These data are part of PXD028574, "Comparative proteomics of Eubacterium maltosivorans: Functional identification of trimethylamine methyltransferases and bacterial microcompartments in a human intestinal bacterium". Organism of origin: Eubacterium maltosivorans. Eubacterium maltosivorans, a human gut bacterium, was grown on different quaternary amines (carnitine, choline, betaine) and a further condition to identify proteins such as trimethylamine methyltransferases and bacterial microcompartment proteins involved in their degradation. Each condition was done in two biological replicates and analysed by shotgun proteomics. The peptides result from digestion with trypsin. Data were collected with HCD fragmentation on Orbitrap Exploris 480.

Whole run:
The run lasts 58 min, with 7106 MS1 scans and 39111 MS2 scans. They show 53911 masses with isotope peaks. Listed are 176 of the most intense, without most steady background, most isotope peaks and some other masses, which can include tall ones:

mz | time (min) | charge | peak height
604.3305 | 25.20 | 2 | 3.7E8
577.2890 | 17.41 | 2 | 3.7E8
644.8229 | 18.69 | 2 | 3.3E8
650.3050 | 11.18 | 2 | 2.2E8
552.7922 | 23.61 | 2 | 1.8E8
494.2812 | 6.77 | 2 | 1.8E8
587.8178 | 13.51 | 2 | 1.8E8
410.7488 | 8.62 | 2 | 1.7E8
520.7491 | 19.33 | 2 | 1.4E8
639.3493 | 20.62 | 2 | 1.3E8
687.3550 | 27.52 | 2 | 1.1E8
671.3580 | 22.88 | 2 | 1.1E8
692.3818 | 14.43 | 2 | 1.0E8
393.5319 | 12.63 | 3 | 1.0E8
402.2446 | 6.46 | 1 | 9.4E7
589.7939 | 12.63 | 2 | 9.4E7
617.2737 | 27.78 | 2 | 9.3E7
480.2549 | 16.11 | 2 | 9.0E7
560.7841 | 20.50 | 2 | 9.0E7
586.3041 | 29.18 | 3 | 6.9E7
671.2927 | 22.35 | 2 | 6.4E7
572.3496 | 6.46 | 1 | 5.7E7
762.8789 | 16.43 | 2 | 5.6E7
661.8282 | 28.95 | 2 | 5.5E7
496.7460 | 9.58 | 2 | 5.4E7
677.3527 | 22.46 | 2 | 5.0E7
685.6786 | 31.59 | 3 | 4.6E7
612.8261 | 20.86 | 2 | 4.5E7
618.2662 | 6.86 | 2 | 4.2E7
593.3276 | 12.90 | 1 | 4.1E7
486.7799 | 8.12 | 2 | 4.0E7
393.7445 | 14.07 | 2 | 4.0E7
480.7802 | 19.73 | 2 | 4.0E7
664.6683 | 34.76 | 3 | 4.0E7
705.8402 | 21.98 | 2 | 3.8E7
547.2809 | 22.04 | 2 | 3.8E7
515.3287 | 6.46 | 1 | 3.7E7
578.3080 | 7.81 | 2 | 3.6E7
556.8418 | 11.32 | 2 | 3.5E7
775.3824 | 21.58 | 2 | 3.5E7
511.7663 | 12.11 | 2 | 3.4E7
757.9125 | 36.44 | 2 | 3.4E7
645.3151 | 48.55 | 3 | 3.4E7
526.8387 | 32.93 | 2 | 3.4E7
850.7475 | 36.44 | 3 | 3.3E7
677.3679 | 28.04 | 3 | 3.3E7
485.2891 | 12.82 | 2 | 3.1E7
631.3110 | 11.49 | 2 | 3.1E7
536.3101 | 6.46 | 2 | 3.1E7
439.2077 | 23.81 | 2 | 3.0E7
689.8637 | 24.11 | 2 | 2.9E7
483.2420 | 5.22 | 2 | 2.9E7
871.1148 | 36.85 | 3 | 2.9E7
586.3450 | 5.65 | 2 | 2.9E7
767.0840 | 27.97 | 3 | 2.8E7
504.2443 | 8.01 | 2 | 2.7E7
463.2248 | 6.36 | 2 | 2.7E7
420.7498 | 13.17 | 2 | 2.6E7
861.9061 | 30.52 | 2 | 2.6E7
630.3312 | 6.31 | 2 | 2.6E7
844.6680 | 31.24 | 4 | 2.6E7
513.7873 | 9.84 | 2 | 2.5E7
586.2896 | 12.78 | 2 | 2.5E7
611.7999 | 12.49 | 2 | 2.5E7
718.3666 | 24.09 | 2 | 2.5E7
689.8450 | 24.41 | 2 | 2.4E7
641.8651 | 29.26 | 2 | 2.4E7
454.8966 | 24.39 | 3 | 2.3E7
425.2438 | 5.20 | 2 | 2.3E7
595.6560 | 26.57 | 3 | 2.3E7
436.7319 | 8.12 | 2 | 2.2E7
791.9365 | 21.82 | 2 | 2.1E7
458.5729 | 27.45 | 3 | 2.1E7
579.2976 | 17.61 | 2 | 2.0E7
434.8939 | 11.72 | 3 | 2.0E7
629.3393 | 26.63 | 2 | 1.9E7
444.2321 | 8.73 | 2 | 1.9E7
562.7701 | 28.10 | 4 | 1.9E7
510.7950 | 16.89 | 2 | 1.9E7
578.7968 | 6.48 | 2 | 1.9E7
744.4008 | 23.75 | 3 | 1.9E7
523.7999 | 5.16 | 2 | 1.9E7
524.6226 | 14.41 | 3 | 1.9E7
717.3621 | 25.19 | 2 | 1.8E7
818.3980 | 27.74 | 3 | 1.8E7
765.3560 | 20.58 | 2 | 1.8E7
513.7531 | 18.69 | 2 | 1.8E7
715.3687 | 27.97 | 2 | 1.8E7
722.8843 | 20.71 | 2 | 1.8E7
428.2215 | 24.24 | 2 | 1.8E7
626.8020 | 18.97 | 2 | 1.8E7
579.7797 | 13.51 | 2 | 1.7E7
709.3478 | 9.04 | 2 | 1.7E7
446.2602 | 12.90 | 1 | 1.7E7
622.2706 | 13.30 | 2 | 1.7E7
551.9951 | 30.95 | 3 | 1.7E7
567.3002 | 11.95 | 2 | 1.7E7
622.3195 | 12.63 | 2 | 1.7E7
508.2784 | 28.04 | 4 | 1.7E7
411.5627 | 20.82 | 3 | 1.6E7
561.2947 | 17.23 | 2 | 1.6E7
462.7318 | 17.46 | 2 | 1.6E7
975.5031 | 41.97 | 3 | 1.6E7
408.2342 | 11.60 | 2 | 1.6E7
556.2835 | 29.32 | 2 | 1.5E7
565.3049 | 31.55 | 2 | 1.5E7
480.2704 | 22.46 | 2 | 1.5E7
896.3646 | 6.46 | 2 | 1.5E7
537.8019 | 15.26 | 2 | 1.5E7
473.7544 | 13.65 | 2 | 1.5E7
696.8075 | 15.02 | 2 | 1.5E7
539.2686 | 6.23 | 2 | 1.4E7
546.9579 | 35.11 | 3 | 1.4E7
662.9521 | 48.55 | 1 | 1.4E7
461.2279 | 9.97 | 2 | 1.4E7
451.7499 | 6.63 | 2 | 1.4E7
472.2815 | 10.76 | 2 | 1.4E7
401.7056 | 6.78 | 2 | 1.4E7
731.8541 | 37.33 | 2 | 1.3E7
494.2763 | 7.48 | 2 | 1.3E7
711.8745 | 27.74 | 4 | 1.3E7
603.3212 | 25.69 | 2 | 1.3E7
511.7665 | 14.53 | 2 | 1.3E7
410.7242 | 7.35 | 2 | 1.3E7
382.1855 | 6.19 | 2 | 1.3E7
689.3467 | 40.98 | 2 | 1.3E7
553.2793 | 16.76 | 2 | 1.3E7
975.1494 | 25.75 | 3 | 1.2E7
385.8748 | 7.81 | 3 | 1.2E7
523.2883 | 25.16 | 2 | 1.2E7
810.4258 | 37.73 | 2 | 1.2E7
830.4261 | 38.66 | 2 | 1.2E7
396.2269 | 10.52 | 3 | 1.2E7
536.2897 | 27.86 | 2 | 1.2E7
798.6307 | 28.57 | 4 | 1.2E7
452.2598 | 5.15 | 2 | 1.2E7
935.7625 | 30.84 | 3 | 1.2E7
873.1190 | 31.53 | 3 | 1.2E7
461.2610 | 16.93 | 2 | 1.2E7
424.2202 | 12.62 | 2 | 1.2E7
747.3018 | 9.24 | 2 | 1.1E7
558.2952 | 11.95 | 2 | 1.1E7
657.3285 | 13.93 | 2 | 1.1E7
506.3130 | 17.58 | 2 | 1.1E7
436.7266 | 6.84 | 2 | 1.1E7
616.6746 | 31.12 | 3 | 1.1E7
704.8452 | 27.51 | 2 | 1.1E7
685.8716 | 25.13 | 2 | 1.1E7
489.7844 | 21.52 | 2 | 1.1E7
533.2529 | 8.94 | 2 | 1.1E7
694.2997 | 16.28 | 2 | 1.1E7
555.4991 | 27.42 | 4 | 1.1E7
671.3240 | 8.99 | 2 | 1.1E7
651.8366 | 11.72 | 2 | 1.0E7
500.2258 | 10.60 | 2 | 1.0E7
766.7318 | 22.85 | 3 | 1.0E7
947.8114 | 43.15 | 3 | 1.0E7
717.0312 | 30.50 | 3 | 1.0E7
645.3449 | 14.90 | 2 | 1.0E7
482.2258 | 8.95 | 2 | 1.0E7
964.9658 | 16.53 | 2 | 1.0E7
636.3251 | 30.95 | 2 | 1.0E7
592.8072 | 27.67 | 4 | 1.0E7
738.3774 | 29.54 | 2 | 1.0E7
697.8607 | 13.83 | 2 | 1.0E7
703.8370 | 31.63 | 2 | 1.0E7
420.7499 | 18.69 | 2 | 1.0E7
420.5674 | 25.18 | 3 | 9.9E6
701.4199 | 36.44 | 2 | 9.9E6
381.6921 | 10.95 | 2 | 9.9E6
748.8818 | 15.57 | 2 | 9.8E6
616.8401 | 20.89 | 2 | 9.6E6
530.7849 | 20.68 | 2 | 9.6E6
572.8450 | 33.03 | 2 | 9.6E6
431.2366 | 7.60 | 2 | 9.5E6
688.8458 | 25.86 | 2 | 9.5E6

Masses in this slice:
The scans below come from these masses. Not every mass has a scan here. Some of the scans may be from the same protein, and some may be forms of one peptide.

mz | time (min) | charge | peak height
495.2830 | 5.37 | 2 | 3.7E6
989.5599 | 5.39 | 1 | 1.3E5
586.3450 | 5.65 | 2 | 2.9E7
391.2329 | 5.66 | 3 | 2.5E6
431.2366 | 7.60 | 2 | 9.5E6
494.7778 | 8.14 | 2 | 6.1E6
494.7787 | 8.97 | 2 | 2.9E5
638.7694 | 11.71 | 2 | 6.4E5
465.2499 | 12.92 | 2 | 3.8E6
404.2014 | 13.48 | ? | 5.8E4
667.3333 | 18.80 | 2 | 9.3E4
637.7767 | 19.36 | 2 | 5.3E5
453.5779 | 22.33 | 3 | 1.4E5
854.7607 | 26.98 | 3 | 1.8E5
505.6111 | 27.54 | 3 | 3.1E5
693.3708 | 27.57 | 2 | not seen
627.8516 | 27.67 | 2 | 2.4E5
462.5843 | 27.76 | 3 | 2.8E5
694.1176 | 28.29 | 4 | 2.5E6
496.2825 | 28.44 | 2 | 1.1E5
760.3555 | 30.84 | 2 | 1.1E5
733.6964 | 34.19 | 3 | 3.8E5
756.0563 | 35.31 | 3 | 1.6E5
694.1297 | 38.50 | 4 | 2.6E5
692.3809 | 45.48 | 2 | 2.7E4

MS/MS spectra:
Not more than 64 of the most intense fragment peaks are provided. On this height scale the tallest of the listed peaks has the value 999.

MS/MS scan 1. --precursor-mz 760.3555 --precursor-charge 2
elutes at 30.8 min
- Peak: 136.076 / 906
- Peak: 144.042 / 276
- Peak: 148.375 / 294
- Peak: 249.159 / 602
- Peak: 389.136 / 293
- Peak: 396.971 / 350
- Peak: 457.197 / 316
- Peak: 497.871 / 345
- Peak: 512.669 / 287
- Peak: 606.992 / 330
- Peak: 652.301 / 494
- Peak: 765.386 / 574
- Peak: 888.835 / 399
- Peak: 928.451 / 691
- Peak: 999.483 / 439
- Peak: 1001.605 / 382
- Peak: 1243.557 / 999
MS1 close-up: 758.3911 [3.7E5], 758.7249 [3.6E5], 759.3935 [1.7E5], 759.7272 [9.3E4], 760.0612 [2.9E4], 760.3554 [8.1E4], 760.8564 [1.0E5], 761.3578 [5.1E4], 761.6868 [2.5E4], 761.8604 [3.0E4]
ID: YLDEAYLSQFDR
Conf.: high, 90%
Protein: Peptidase M16 (CPZ25_006510, A0A4P9C6H6)
Interpreted peaks: y10 (1243.557) | Y immonium (136.076) | y7 (928.451) | a2 (249.159) | y6 (765.386) | y5 (652.301) | y8 (999.483)

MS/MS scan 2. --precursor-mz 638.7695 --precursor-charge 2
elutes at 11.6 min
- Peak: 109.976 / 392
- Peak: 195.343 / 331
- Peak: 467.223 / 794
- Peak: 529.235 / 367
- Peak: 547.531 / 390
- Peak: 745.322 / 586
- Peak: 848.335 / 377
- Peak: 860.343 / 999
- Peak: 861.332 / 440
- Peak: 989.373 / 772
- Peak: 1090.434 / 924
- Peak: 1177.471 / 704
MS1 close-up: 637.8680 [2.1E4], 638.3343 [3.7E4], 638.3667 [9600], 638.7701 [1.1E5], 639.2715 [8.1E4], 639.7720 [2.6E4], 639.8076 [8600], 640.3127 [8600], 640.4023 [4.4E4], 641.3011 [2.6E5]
ID: VSTEDYDYER
Conf.: very high, 99%
Protein: Peptidase M16 (CPZ25_006510, A0A4P9C6H6)
Interpreted peaks: y6 (860.343) | y8 (1090.434) | y3 (467.223) | y7 (989.373) | y9 (1177.471) | y5 (745.322)

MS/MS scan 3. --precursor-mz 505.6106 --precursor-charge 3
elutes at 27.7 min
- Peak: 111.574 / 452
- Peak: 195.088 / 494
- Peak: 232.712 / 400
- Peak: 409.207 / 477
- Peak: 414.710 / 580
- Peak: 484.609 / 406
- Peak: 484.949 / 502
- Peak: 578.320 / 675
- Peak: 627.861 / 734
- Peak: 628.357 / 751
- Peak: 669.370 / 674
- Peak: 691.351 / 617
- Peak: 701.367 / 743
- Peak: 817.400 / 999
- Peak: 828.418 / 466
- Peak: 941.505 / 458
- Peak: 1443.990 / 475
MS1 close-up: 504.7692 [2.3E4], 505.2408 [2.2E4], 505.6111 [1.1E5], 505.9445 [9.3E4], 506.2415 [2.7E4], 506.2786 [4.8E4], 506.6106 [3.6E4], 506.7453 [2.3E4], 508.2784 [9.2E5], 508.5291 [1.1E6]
ID: IM[Oxidation]VTLLHEMQKR
Conf.: very high, 99%
Protein: Acetyl-CoA acetyltransferase (CPZ25_015195, A0A4V1GMA6)
Interpreted peaks: y10(2+) iso1 (628.357) | y11(2+) (701.367) | y10(2+) (627.861) | y9(2+) (578.320) | y11-CH4SO(2+) (669.370) | y5 (691.351) | y6(2+) (414.710) | y6 (828.418) | y7 (941.505)

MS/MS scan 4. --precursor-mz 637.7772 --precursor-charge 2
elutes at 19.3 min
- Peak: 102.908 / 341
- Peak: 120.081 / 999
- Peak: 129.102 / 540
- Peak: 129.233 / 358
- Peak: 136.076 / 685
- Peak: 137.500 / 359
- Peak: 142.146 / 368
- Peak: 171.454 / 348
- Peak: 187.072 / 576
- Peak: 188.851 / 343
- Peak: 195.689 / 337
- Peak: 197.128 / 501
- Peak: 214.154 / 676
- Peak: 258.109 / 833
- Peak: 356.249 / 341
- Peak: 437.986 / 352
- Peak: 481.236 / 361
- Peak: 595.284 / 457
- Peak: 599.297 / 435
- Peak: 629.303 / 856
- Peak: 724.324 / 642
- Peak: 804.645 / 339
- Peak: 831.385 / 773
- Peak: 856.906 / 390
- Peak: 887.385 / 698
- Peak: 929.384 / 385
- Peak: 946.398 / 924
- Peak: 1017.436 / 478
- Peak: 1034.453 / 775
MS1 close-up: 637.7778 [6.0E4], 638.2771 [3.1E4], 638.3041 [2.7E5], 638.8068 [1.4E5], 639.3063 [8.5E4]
ID: ADAADTMYFNR
Conf.: very high, 99%
Protein: Peptidase M16 (CPZ25_006510, A0A4P9C6H6)
Interpreted peaks: F immonium (120.081) | b3 (258.109) | y6 (831.385) | Y immonium (136.076) | b2 (187.072) | y4 (599.297) | y7-NH3 (929.384)

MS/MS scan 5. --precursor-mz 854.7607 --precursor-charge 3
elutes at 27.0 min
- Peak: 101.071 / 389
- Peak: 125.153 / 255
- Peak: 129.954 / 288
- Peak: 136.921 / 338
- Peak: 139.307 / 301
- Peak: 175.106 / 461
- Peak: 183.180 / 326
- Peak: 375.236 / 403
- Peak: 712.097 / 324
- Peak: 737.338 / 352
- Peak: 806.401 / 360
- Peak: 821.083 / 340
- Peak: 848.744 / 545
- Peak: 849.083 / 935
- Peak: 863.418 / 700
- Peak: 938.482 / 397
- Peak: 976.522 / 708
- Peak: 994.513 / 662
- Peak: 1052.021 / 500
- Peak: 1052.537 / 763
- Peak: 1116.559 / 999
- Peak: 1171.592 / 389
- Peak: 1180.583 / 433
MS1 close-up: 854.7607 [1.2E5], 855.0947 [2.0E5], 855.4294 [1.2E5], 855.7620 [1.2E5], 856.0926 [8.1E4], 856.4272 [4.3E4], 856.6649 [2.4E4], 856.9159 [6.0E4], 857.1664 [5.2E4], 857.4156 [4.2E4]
ID: TTQEDLQKERDEILGTTNDSLR
Conf.: high, 90%
Protein: Peptidase M16 (CPZ25_006510, A0A4P9C6H6)
Interpreted peaks: y19(2+) (1116.559) | prec-NH3(3+) (849.083) | y9 (976.522) | y8 (863.418) | y17(2+) (994.513) | prec-H2O(3+) (848.744) | y18(2+) (1052.021) | a2 (175.106) | y20(2+) (1180.583) | y3 (375.236) | y20-H2O(2+) (1171.592) | Q immonium (101.071) | y7 (806.401) | b12(2+) (737.338)

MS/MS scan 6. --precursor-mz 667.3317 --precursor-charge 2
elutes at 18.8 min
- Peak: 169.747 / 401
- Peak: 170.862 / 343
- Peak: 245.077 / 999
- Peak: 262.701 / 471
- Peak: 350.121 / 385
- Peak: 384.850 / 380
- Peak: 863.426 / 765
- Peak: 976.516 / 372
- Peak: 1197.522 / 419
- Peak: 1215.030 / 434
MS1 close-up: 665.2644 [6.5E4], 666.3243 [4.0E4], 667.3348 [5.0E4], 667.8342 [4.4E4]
ID: DEILGTTNDSLR
Conf.: high, 90%
Protein: Peptidase M16 (CPZ25_006510, A0A4P9C6H6)
Interpreted peaks: b2 (245.077) | y8 (863.426) | y9 (976.516)

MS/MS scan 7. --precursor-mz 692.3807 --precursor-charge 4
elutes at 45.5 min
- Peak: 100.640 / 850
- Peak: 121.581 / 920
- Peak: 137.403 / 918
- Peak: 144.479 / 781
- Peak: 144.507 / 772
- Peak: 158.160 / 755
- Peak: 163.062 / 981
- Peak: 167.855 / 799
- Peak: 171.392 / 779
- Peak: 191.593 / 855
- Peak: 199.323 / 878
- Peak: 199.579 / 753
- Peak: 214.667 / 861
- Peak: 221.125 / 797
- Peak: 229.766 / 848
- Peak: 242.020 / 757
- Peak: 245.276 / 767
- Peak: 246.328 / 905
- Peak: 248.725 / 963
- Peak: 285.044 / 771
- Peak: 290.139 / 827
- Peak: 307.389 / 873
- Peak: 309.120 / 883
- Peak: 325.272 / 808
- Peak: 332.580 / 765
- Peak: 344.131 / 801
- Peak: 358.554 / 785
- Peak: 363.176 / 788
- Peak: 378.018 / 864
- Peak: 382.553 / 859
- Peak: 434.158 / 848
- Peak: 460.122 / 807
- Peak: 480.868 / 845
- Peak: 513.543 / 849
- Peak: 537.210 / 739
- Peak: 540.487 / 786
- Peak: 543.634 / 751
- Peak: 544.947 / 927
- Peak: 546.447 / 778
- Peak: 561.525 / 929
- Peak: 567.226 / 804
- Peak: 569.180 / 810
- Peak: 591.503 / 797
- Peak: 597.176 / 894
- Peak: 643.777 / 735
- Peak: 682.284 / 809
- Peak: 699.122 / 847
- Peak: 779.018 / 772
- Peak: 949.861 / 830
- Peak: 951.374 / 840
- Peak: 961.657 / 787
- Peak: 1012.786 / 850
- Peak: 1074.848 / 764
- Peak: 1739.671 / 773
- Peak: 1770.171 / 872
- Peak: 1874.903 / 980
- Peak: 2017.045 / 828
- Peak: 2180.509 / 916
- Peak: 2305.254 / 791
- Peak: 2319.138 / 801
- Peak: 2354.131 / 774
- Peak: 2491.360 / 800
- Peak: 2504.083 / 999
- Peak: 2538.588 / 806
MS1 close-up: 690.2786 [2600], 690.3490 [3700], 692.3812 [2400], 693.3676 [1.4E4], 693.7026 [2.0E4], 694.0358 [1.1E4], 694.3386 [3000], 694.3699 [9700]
ID: not identified

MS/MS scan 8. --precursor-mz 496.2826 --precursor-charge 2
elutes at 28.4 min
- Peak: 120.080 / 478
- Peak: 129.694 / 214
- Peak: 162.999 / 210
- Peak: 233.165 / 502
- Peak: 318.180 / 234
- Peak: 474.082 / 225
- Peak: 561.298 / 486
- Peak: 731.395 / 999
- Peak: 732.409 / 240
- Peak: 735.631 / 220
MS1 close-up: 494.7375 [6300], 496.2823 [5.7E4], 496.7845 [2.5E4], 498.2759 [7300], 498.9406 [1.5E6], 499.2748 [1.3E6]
ID: LFGISEGLR
Conf.: high, 90%
Protein: MFS transporter (CPZ25_013875, A0A4P9CC95)
Interpreted peaks: y7 (731.395) | a2 (233.165) | y5 (561.298) | F immonium (120.080) | b3 (318.180)

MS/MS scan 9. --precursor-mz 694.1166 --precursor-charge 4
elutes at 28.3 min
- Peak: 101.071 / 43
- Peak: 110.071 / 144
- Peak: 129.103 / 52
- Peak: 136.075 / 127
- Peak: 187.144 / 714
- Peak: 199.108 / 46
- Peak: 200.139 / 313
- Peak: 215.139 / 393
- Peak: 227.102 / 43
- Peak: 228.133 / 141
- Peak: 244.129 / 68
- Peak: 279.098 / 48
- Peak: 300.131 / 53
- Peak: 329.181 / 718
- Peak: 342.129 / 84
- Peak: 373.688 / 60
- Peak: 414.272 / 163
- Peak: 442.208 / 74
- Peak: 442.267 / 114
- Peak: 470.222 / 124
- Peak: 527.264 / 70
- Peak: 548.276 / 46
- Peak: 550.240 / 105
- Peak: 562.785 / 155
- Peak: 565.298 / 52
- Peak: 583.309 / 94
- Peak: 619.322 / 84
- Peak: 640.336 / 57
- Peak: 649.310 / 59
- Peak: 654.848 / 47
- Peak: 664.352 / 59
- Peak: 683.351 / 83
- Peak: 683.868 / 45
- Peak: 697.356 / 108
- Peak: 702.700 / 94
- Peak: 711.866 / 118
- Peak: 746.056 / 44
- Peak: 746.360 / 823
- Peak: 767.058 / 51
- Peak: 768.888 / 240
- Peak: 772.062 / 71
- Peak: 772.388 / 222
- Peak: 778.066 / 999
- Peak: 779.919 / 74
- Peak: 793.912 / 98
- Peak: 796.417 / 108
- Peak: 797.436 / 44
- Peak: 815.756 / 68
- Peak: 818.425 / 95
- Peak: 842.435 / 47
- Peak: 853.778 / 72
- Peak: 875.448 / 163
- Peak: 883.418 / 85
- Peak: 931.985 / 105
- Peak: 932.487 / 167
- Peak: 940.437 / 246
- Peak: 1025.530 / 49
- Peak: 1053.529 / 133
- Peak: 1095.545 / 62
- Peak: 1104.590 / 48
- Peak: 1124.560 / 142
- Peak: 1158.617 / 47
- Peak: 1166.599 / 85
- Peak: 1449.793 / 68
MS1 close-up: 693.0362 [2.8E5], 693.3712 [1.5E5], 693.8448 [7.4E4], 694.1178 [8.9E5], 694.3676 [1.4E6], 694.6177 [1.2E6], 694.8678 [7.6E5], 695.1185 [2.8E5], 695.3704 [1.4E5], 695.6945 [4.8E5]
ID: TLNIPEDKLNVNGGAIALGHPVGASGCR
Conf.: very high, 99%
Protein: Acetyl-CoA acetyltransferase (CPZ25_015195, A0A4V1GMA6)
Interpreted peaks: y24(3+) (778.066) | y8 (746.360) | b3 (329.181) | a2 (187.144) | b2 (215.139) | int LN-CO (200.139) | y10 (940.437) | y17(2+) (768.888) | y20(2+) iso1 (932.487) | a4 (414.272) | y19(2+) (875.448) | y12(2+) (562.785) | H immonium (110.071) | y12 (1124.560) | int LN (228.133) | y11 (1053.529) | int PEDK (470.222) | y16(2+) (711.866) | b4 (442.267) | int PEDKLN (697.356) | y6 (550.240) | y20(2+) (931.985) | y18(2+) (818.425) | int PEDKL (583.309) | y22(3+) (702.700) | y9 (883.418) | y24(2+) (1166.599) | int PED (342.129) | y13(2+) (619.322) | y15(2+) (683.351) | y9(2+) (442.208) | y26(3+) (853.778) | y11(2+) (527.264) | y25(3+) (815.756) | int DK (244.129) | y8(2+) (373.688) | y7 (649.310) | y21(3+) (664.352) | int NGGA (300.131) | y14(2+) (654.848) | int PE-CO (199.108) | int PE (227.102)

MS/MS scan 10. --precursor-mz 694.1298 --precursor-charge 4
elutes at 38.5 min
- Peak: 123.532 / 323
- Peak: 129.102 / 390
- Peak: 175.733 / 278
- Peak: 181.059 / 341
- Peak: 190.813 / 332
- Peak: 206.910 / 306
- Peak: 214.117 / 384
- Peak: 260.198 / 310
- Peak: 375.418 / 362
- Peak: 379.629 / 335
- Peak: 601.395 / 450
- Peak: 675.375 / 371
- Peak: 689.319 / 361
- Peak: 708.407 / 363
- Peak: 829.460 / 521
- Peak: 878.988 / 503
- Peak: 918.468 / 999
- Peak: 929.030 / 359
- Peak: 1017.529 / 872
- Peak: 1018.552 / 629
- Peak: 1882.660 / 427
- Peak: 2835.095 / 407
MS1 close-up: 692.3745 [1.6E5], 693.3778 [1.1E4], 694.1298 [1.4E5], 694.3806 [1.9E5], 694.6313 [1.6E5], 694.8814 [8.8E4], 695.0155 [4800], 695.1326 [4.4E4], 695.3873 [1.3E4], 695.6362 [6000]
ID: ALVDHPDAVVVNEIDKEQSIVLELK
Conf.: low, 60%
Other contenders: none of these [low, 40%]
Protein: RNA-binding protein KhpA (khpA, A0A4P9CD44), if the peptide is right
Interpreted peaks: b9 (918.468) | b10 (1017.529) | y14(2+) (829.460) | y15(2+) (878.988) | y5 (601.395) | y1-H2O (129.102) | y2 (260.198)

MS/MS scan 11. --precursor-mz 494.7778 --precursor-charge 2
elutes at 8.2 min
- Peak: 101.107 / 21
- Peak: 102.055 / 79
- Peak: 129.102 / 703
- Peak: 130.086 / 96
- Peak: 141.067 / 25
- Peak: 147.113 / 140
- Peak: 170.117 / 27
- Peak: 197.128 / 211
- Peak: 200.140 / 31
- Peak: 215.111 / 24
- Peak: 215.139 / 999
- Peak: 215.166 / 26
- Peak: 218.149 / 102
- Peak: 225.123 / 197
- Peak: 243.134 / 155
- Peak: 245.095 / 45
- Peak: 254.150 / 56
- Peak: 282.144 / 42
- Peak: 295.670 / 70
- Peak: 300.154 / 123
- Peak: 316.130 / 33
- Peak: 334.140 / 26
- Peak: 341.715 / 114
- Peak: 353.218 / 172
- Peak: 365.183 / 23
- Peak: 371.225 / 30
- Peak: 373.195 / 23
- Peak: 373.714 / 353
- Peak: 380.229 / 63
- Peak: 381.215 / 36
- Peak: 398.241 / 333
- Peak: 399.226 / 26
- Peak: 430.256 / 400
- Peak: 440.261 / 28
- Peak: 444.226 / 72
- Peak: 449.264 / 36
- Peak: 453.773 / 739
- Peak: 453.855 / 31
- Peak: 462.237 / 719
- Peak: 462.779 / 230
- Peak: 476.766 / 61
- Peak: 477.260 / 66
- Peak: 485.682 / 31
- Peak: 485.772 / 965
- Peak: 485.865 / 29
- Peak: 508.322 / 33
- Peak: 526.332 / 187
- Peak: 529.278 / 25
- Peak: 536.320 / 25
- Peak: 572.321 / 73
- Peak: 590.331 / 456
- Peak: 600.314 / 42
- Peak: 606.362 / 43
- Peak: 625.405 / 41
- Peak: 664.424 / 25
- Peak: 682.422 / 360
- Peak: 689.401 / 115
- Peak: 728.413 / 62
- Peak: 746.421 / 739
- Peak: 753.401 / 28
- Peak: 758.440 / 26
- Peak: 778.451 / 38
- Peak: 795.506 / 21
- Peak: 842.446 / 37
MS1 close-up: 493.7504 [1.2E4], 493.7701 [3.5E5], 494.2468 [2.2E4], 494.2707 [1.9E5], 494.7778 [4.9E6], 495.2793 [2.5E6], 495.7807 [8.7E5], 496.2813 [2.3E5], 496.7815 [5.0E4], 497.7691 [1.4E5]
ID: ELGVKPM[Oxidation]AK
Conf.: very high, 99%
Protein: Acetyl-CoA acetyltransferase (CPZ25_015195, A0A4V1GMA6)
Interpreted peaks: a2 (215.139) | prec-H2O(2+) (485.772) | y7 (746.421) | y4 (462.237) | y1-H2O (129.102) | y5 (590.331) | y8(2+) (430.256) | y7-CH4SO (682.422) | y7(2+) (373.714) | y4-CH4SO (398.241) | prec-CH4SO(2+) (462.779) | b2-H2O (225.123) | y5-CH4SO (526.332) | b2 (243.134) | y1 (147.113) | b3 (300.154) | y6 (689.401) | y7-CH4SO(2+) (341.715) | y2 (218.149) | y1-NH3 (130.086) | a1 (102.055) | y4-H2O (444.226) | y5(2+) (295.670) | int PM[Oxidation] (245.095) | b6-H2O (606.362) | b3-H2O (282.144) | y6-CH4SO (625.405) | b8 (842.446) | b4-H2O (381.215) | int PM[Oxidation]A (316.130) | y2-H2O (200.140) | b7-H2O (753.401) | b4 (399.226) | y3 (365.183) | y8-CH4SO (795.506) | K immonium (101.107)

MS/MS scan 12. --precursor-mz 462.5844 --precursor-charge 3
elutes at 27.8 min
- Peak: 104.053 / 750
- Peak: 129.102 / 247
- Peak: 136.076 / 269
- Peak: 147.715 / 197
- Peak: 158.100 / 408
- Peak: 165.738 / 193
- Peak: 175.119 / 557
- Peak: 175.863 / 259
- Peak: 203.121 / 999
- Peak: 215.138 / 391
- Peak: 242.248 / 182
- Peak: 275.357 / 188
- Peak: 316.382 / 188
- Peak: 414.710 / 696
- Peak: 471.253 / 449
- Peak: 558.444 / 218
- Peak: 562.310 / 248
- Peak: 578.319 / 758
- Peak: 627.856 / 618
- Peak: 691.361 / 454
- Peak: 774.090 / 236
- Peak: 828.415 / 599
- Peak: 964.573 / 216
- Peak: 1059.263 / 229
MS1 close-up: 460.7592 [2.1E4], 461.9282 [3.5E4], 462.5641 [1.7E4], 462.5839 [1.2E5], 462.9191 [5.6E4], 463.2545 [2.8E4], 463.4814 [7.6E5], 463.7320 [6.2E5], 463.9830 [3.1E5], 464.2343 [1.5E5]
Compared with scan 3, the neutral mass is about 129.08 Da lighter. Recurring here: that scan's y5, y6, y6(2+), y9(2+) and y10(2+).
ID: MVTLLHEMQKR
Conf.: very high, 99%
Protein: Acetyl-CoA acetyltransferase (CPZ25_015195, A0A4V1GMA6)
Interpreted peaks: a2 (203.121) | y9(2+) (578.319) | M immonium (104.053) | y6(2+) (414.710) | y10(2+) (627.856) | y6 (828.415) | y1 (175.119) | y5 (691.361) | y7(2+) (471.253) | int TL (215.138) | y4 (562.310)

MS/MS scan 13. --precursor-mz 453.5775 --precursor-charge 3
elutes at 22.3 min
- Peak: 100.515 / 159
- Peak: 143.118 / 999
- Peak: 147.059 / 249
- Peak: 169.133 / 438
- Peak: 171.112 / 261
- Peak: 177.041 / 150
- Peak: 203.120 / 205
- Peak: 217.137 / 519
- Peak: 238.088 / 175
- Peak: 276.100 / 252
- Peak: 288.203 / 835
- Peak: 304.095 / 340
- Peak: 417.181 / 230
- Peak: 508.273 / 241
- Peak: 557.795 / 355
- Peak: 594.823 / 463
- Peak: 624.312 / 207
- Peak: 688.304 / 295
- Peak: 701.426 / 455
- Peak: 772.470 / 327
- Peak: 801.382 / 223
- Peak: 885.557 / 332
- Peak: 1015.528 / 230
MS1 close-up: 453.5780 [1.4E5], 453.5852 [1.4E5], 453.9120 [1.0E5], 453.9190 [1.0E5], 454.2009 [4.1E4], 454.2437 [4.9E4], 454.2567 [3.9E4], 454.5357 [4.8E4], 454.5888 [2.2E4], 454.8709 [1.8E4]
ID: IMVTLLHEM[Oxidation]QK
Conf.: high, 90%
Protein: Acetyl-CoA acetyltransferase (CPZ25_015195, A0A4V1GMA6)
Interpreted peaks: a2 (217.137) | y9(2+) (557.795) | y5 (688.304) | y8(2+) (508.273) | y8 (1015.528) | y6 (801.382)

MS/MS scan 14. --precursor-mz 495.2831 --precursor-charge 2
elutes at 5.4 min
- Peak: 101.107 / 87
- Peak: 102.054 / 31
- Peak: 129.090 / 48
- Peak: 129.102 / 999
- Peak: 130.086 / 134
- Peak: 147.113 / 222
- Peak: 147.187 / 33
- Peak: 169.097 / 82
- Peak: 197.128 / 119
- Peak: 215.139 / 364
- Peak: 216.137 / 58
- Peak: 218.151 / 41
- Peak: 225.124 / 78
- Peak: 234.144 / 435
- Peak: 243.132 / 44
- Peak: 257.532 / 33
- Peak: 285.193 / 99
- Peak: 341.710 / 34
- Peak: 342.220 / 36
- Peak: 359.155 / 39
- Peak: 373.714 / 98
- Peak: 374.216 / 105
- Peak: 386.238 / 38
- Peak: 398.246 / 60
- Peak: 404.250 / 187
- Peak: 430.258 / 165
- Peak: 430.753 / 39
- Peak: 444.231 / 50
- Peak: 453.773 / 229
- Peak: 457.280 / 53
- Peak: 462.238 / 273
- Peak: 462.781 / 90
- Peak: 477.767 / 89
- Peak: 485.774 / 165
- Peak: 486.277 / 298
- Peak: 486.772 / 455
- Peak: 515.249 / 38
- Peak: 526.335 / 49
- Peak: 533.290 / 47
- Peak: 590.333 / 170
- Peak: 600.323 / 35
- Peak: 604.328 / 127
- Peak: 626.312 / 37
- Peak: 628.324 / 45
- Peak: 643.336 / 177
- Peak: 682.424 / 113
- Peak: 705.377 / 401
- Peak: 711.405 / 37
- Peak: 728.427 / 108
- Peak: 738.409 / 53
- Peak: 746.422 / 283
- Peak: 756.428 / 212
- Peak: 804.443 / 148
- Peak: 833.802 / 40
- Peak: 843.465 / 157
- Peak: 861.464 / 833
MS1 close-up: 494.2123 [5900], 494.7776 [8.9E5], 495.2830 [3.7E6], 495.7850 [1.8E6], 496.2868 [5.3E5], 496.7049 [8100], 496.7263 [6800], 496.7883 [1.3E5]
ID: KGVTAEGISK
Conf.: very high, 99%
Protein: Acetyl-CoA acetyltransferase (CPZ25_015195, A0A4V1GMA6)
Interpreted peaks: y1-H2O (129.102) | y9 (861.464) | prec-NH3(2+) (486.772) | y2 (234.144) | y7 (705.377) | prec-H2O(2+) (486.277) | y1 (147.113) | b8 (756.428) | y4 (404.250) | b7 (643.336) | b9 (843.465) | y8 (804.443) | y1-NH3 (130.086) | y6 (604.328) | a8 (728.427) | b3 (285.193) | a1 (101.107) | b2-NH3 (169.097) | y2-H2O (216.137) | b8-H2O (738.409) | b5 (457.280) | y5 (533.290) | int TAEG (359.155) | b4 (386.238) | b7-NH3 (626.312) | E immonium (102.054)

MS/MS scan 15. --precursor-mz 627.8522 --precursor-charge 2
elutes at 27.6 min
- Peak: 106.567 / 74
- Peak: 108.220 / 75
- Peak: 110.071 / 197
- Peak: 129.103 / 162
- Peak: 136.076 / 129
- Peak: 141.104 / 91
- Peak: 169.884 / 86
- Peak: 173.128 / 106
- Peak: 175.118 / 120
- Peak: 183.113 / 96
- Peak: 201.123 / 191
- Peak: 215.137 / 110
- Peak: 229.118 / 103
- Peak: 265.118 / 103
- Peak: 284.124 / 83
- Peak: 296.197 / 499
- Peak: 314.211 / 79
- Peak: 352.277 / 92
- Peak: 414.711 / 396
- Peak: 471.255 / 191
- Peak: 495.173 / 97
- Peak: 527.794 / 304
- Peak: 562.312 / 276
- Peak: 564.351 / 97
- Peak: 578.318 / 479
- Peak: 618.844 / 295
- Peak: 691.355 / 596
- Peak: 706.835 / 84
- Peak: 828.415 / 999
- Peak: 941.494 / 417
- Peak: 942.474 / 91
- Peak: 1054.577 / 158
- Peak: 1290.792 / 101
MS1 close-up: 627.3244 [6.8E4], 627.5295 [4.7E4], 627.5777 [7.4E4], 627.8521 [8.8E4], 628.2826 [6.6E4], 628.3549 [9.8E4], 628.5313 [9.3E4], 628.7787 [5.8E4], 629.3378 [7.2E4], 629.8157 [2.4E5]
Against scan 12, the neutral mass is about 131.04 Da lighter. Shared peaks include that scan's y1, y4, y5, y6, y6(2+), y7(2+) and y9(2+).
ID: VTLLHEMQKR
Conf.: very high, 99%
Protein: Acetyl-CoA acetyltransferase (CPZ25_015195, A0A4V1GMA6)
Interpreted peaks: y6 (828.415) | y5 (691.355) | b3-H2O (296.197) | y9(2+) (578.318) | y7 (941.494) | y6(2+) (414.711) | y8(2+) (527.794) | prec-H2O(2+) (618.844) | y4 (562.312) | H immonium (110.071) | y7(2+) (471.255) | b2 (201.123) | y8 (1054.577) | y1 (175.118) | int TL (215.137) | a2 (173.128) | b5 (564.351) | b2-H2O (183.113) | b3 (314.211)

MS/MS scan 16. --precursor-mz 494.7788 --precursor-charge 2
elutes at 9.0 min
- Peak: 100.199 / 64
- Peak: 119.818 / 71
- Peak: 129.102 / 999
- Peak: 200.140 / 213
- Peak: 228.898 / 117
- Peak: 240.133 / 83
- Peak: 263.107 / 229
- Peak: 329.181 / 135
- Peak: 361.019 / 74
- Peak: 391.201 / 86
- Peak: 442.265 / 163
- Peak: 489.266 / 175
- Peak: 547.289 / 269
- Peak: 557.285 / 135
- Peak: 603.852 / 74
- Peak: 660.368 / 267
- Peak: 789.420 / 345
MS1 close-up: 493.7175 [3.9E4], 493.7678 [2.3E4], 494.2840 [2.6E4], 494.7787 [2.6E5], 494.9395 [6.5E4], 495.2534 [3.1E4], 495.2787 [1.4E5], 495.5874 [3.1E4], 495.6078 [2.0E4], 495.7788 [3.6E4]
ID: AKELGVKPM[Oxidation]
Conf.: very high, 99%
Protein: Acetyl-CoA acetyltransferase (CPZ25_015195, A0A4V1GMA6)
Interpreted peaks: y7 (789.420) | y5 (547.289) | y6 (660.368) | y2 (263.107) | b2 (200.140) | b4 (442.265) | b3 (329.181) | y3 (391.201)

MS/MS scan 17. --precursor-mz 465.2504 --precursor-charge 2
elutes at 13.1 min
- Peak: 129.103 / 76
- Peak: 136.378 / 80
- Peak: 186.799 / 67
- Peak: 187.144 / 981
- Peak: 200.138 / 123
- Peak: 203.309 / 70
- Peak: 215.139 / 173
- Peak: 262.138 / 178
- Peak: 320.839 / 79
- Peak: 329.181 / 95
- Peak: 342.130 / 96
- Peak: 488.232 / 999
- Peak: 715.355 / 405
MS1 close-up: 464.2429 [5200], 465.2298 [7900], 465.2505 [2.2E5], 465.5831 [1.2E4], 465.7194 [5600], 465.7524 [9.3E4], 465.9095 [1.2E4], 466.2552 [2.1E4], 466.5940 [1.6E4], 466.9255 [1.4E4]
ID: TLNIPEDK
Conf.: very high, 98%
Protein: Acetyl-CoA acetyltransferase (CPZ25_015195, A0A4V1GMA6)
Interpreted peaks: y4 (488.232) | a2 (187.144) | y6 (715.355) | y2 (262.138) | b2 (215.139) | int PED (342.130) | b3 (329.181)

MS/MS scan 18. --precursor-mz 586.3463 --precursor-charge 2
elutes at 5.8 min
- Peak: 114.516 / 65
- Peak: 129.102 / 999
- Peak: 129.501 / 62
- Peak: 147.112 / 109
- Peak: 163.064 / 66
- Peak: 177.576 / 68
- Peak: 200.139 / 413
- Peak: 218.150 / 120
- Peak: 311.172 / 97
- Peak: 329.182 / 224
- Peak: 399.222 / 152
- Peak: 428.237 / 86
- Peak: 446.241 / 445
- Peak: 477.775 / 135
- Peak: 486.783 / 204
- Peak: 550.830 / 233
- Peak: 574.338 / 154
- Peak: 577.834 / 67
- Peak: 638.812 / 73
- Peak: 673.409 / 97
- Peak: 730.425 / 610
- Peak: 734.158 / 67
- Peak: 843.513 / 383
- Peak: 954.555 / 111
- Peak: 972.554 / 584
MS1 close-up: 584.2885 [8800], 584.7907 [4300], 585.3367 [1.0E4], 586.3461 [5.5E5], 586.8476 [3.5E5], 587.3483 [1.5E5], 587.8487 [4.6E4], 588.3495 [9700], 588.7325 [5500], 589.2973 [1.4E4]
Relative to scan 16, this peptide measures about 183.14 Da heavier. Shared peaks include that scan's b2 and b3. Moved by the same mass: scan 16's y2 to 446.241 (y4 here), y3 to 574.338 (y5 here), y5 to 730.425 (y7 here), y6 to 843.513 (y8 here), y7 to 972.554 (y9 here).
ID: AKELGVKPMAK
Conf.: very high, 99%
Protein: Acetyl-CoA acetyltransferase (CPZ25_015195, A0A4V1GMA6)
Interpreted peaks: y1-H2O (129.102) | y7 (730.425) | y9 (972.554) | y4 (446.241) | b2 (200.139) | y8 (843.513) | y10(2+) (550.830) | b3 (329.182) | y9(2+) (486.783) | y5 (574.338) | int ELGV (399.222) | b9(2+) (477.775) | y2 (218.150) | b9 (954.555) | y1 (147.112) | b3-H2O (311.172) | y6 (673.409) | prec-NH3(2+) (577.834)

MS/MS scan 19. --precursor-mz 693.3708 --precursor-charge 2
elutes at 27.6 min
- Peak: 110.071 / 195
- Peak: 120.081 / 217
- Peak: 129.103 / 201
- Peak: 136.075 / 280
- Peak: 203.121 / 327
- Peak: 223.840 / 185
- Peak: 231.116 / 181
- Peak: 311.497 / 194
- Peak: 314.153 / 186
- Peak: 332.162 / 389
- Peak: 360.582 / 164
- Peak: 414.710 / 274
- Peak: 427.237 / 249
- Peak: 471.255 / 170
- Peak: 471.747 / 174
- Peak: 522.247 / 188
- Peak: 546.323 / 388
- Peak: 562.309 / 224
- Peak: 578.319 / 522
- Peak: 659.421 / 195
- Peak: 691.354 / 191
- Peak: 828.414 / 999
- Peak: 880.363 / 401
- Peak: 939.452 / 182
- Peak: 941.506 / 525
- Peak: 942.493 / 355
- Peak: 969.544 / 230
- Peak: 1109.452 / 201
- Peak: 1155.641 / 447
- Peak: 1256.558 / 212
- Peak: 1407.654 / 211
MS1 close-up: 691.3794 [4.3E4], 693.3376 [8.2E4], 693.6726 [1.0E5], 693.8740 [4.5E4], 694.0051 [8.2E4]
Same neutral mass as scan 12, in a different charge state and at about the same time. Shared peaks include scan 12's y4, y5, y6, y6(2+), y7(2+) and y9(2+).
ID: MVTLLHEMQKR
Conf.: very high, 99%
Protein: Acetyl-CoA acetyltransferase (CPZ25_015195, A0A4V1GMA6)
Interpreted peaks: y6 (828.414) | y7 (941.506) | y9(2+) (578.319) | y9 (1155.641) | b3 (332.162) | a2 (203.121) | y6(2+) (414.710) | b4-H2O (427.237) | y4 (562.309) | H immonium (110.071) | y5 (691.354) | b3-H2O (314.153) | b2 (231.116) | y7(2+) (471.255)

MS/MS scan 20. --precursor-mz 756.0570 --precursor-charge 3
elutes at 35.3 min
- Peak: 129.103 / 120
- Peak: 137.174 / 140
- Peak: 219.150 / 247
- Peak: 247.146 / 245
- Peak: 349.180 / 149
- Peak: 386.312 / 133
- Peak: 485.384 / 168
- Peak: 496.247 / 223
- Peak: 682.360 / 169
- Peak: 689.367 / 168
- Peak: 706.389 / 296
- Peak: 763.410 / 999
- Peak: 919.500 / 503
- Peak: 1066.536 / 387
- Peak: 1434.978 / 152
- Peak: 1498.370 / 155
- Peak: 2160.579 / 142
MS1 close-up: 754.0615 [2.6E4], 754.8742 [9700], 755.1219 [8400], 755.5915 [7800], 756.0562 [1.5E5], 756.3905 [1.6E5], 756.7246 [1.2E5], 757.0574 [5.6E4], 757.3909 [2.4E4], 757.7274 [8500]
ID: FVVGASAGVDPSIM[Oxidation]GVGPIFSSR
Conf.: high, 90%
Protein: Acetyl-CoA acetyltransferase (CPZ25_015195, A0A4V1GMA6)
Interpreted peaks: y7 (763.410) | y9 (919.500) | y10 (1066.536) | y6 (706.389) | a2 (219.150) | b2 (247.146) | y4 (496.247) | y13(2+) (682.360) | b8 (689.367) | y3 (349.180)

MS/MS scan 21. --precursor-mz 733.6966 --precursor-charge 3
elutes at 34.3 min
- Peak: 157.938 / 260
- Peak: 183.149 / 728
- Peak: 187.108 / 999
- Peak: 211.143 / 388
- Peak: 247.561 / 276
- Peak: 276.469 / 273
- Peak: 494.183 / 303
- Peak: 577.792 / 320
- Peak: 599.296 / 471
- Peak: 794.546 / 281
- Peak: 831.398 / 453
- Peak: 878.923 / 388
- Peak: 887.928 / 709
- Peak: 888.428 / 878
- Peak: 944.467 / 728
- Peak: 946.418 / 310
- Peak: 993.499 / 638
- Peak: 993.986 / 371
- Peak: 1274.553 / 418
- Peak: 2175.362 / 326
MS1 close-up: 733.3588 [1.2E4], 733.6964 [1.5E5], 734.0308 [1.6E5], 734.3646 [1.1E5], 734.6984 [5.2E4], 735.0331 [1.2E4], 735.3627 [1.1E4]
ID: DVPLSTALKADAADTMYFNR
Conf.: high, 90%
Protein: Peptidase M16 (CPZ25_006510, A0A4P9C6H6)
Interpreted peaks: a2 (187.108) | y16(2+) iso1 (888.428) | int PL-CO (183.149) | y17(2+) (944.467) | y16(2+) (887.928) | y4 (599.296) | y6 (831.398) | y11 (1274.553) | y16-H2O(2+) (878.923) | int PL (211.143) | y7 (946.418)

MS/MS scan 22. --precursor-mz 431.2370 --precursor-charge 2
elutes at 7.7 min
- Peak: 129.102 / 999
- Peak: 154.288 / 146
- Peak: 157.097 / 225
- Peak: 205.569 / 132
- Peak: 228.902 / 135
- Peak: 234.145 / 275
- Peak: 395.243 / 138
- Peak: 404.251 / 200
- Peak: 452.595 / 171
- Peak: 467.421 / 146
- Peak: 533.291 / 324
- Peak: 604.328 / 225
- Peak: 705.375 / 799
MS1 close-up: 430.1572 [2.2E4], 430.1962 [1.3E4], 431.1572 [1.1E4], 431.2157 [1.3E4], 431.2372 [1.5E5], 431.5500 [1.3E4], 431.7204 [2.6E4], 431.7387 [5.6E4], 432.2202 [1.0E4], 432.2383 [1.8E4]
Relative to scan 14, this peptide measures about 128.09 Da lighter. The peaks in common include that scan's y2, y4, y5, y6 and y7. Shifted by that mass: scan 14's b3 to 157.097 (b2 here).
ID: GVTAEGISK
Conf.: very high, 99%
Protein: Acetyl-CoA acetyltransferase (CPZ25_015195, A0A4V1GMA6)
Interpreted peaks: a2 (129.102) | y7 (705.375) | y5 (533.291) | y2 (234.145) | b2 (157.097) | y6 (604.328) | y4 (404.251)

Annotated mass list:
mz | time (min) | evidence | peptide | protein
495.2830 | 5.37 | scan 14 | KGVTAEGISK | Acetyl-CoA acetyltransferase (A0A4V1GMA6)
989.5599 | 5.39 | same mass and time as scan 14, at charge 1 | KGVTAEGISK | Acetyl-CoA acetyltransferase (A0A4V1GMA6)
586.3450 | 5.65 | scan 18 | AKELGVKPMAK | Acetyl-CoA acetyltransferase (A0A4V1GMA6)
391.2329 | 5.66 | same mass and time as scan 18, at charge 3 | AKELGVKPMAK | Acetyl-CoA acetyltransferase (A0A4V1GMA6)
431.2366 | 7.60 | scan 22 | GVTAEGISK | Acetyl-CoA acetyltransferase (A0A4V1GMA6)
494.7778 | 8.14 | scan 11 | ELGVKPM[Oxidation]AK | Acetyl-CoA acetyltransferase (A0A4V1GMA6)
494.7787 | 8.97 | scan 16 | AKELGVKPM[Oxidation] | Acetyl-CoA acetyltransferase (A0A4V1GMA6)
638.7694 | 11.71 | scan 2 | VSTEDYDYER | Peptidase M16 (A0A4P9C6H6)
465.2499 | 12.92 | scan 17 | TLNIPEDK | Acetyl-CoA acetyltransferase (A0A4V1GMA6)
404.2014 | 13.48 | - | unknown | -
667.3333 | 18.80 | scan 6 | DEILGTTNDSLR | Peptidase M16 (A0A4P9C6H6)
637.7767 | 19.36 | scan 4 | ADAADTMYFNR | Peptidase M16 (A0A4P9C6H6)
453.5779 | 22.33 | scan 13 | IMVTLLHEM[Oxidation]QK | Acetyl-CoA acetyltransferase (A0A4V1GMA6)
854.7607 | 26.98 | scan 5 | TTQEDLQKERDEILGTTNDSLR | Peptidase M16 (A0A4P9C6H6)
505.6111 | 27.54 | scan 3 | IM[Oxidation]VTLLHEMQKR | Acetyl-CoA acetyltransferase (A0A4V1GMA6)
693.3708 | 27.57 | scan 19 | MVTLLHEMQKR | Acetyl-CoA acetyltransferase (A0A4V1GMA6)
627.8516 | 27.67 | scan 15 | VTLLHEMQKR | Acetyl-CoA acetyltransferase (A0A4V1GMA6)
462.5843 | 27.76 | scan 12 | MVTLLHEMQKR | Acetyl-CoA acetyltransferase (A0A4V1GMA6)
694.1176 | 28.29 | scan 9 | TLNIPEDKLNVNGGAIALGHPVGASGCR | Acetyl-CoA acetyltransferase (A0A4V1GMA6)
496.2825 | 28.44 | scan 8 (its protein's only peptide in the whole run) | LFGISEGLR | MFS transporter (A0A4P9CC95) (rests on one peptide)
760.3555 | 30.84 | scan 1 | YLDEAYLSQFDR | Peptidase M16 (A0A4P9C6H6)
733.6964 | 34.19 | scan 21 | DVPLSTALKADAADTMYFNR | Peptidase M16 (A0A4P9C6H6)
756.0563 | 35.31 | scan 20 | FVVGASAGVDPSIM[Oxidation]GVGPIFSSR | Acetyl-CoA acetyltransferase (A0A4V1GMA6)
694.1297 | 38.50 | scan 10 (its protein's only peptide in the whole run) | ALVDHPDAVVVNEIDKEQSIVLELK (uncertain) | khpA, if the peptide is right (rests on one peptide)
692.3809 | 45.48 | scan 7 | unknown | -

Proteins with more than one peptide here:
- Scans 1, 2, 4, 5, 6 and 21: 6 peptides of Peptidase M16 (CPZ25_006510, A0A4P9C6H6). These scans cover residues 239-250, 585-594 and 893-934 of its 972 residues.
- Scans 3, 9, 11, 12, 13, 14, 15, 16, 17, 18, 19, 20 and 22: 12 peptides of Acetyl-CoA acetyltransferase (CPZ25_015195, A0A4V1GMA6). These scans cover residues 222-231, 265-298 and 330-369 of its 393 residues.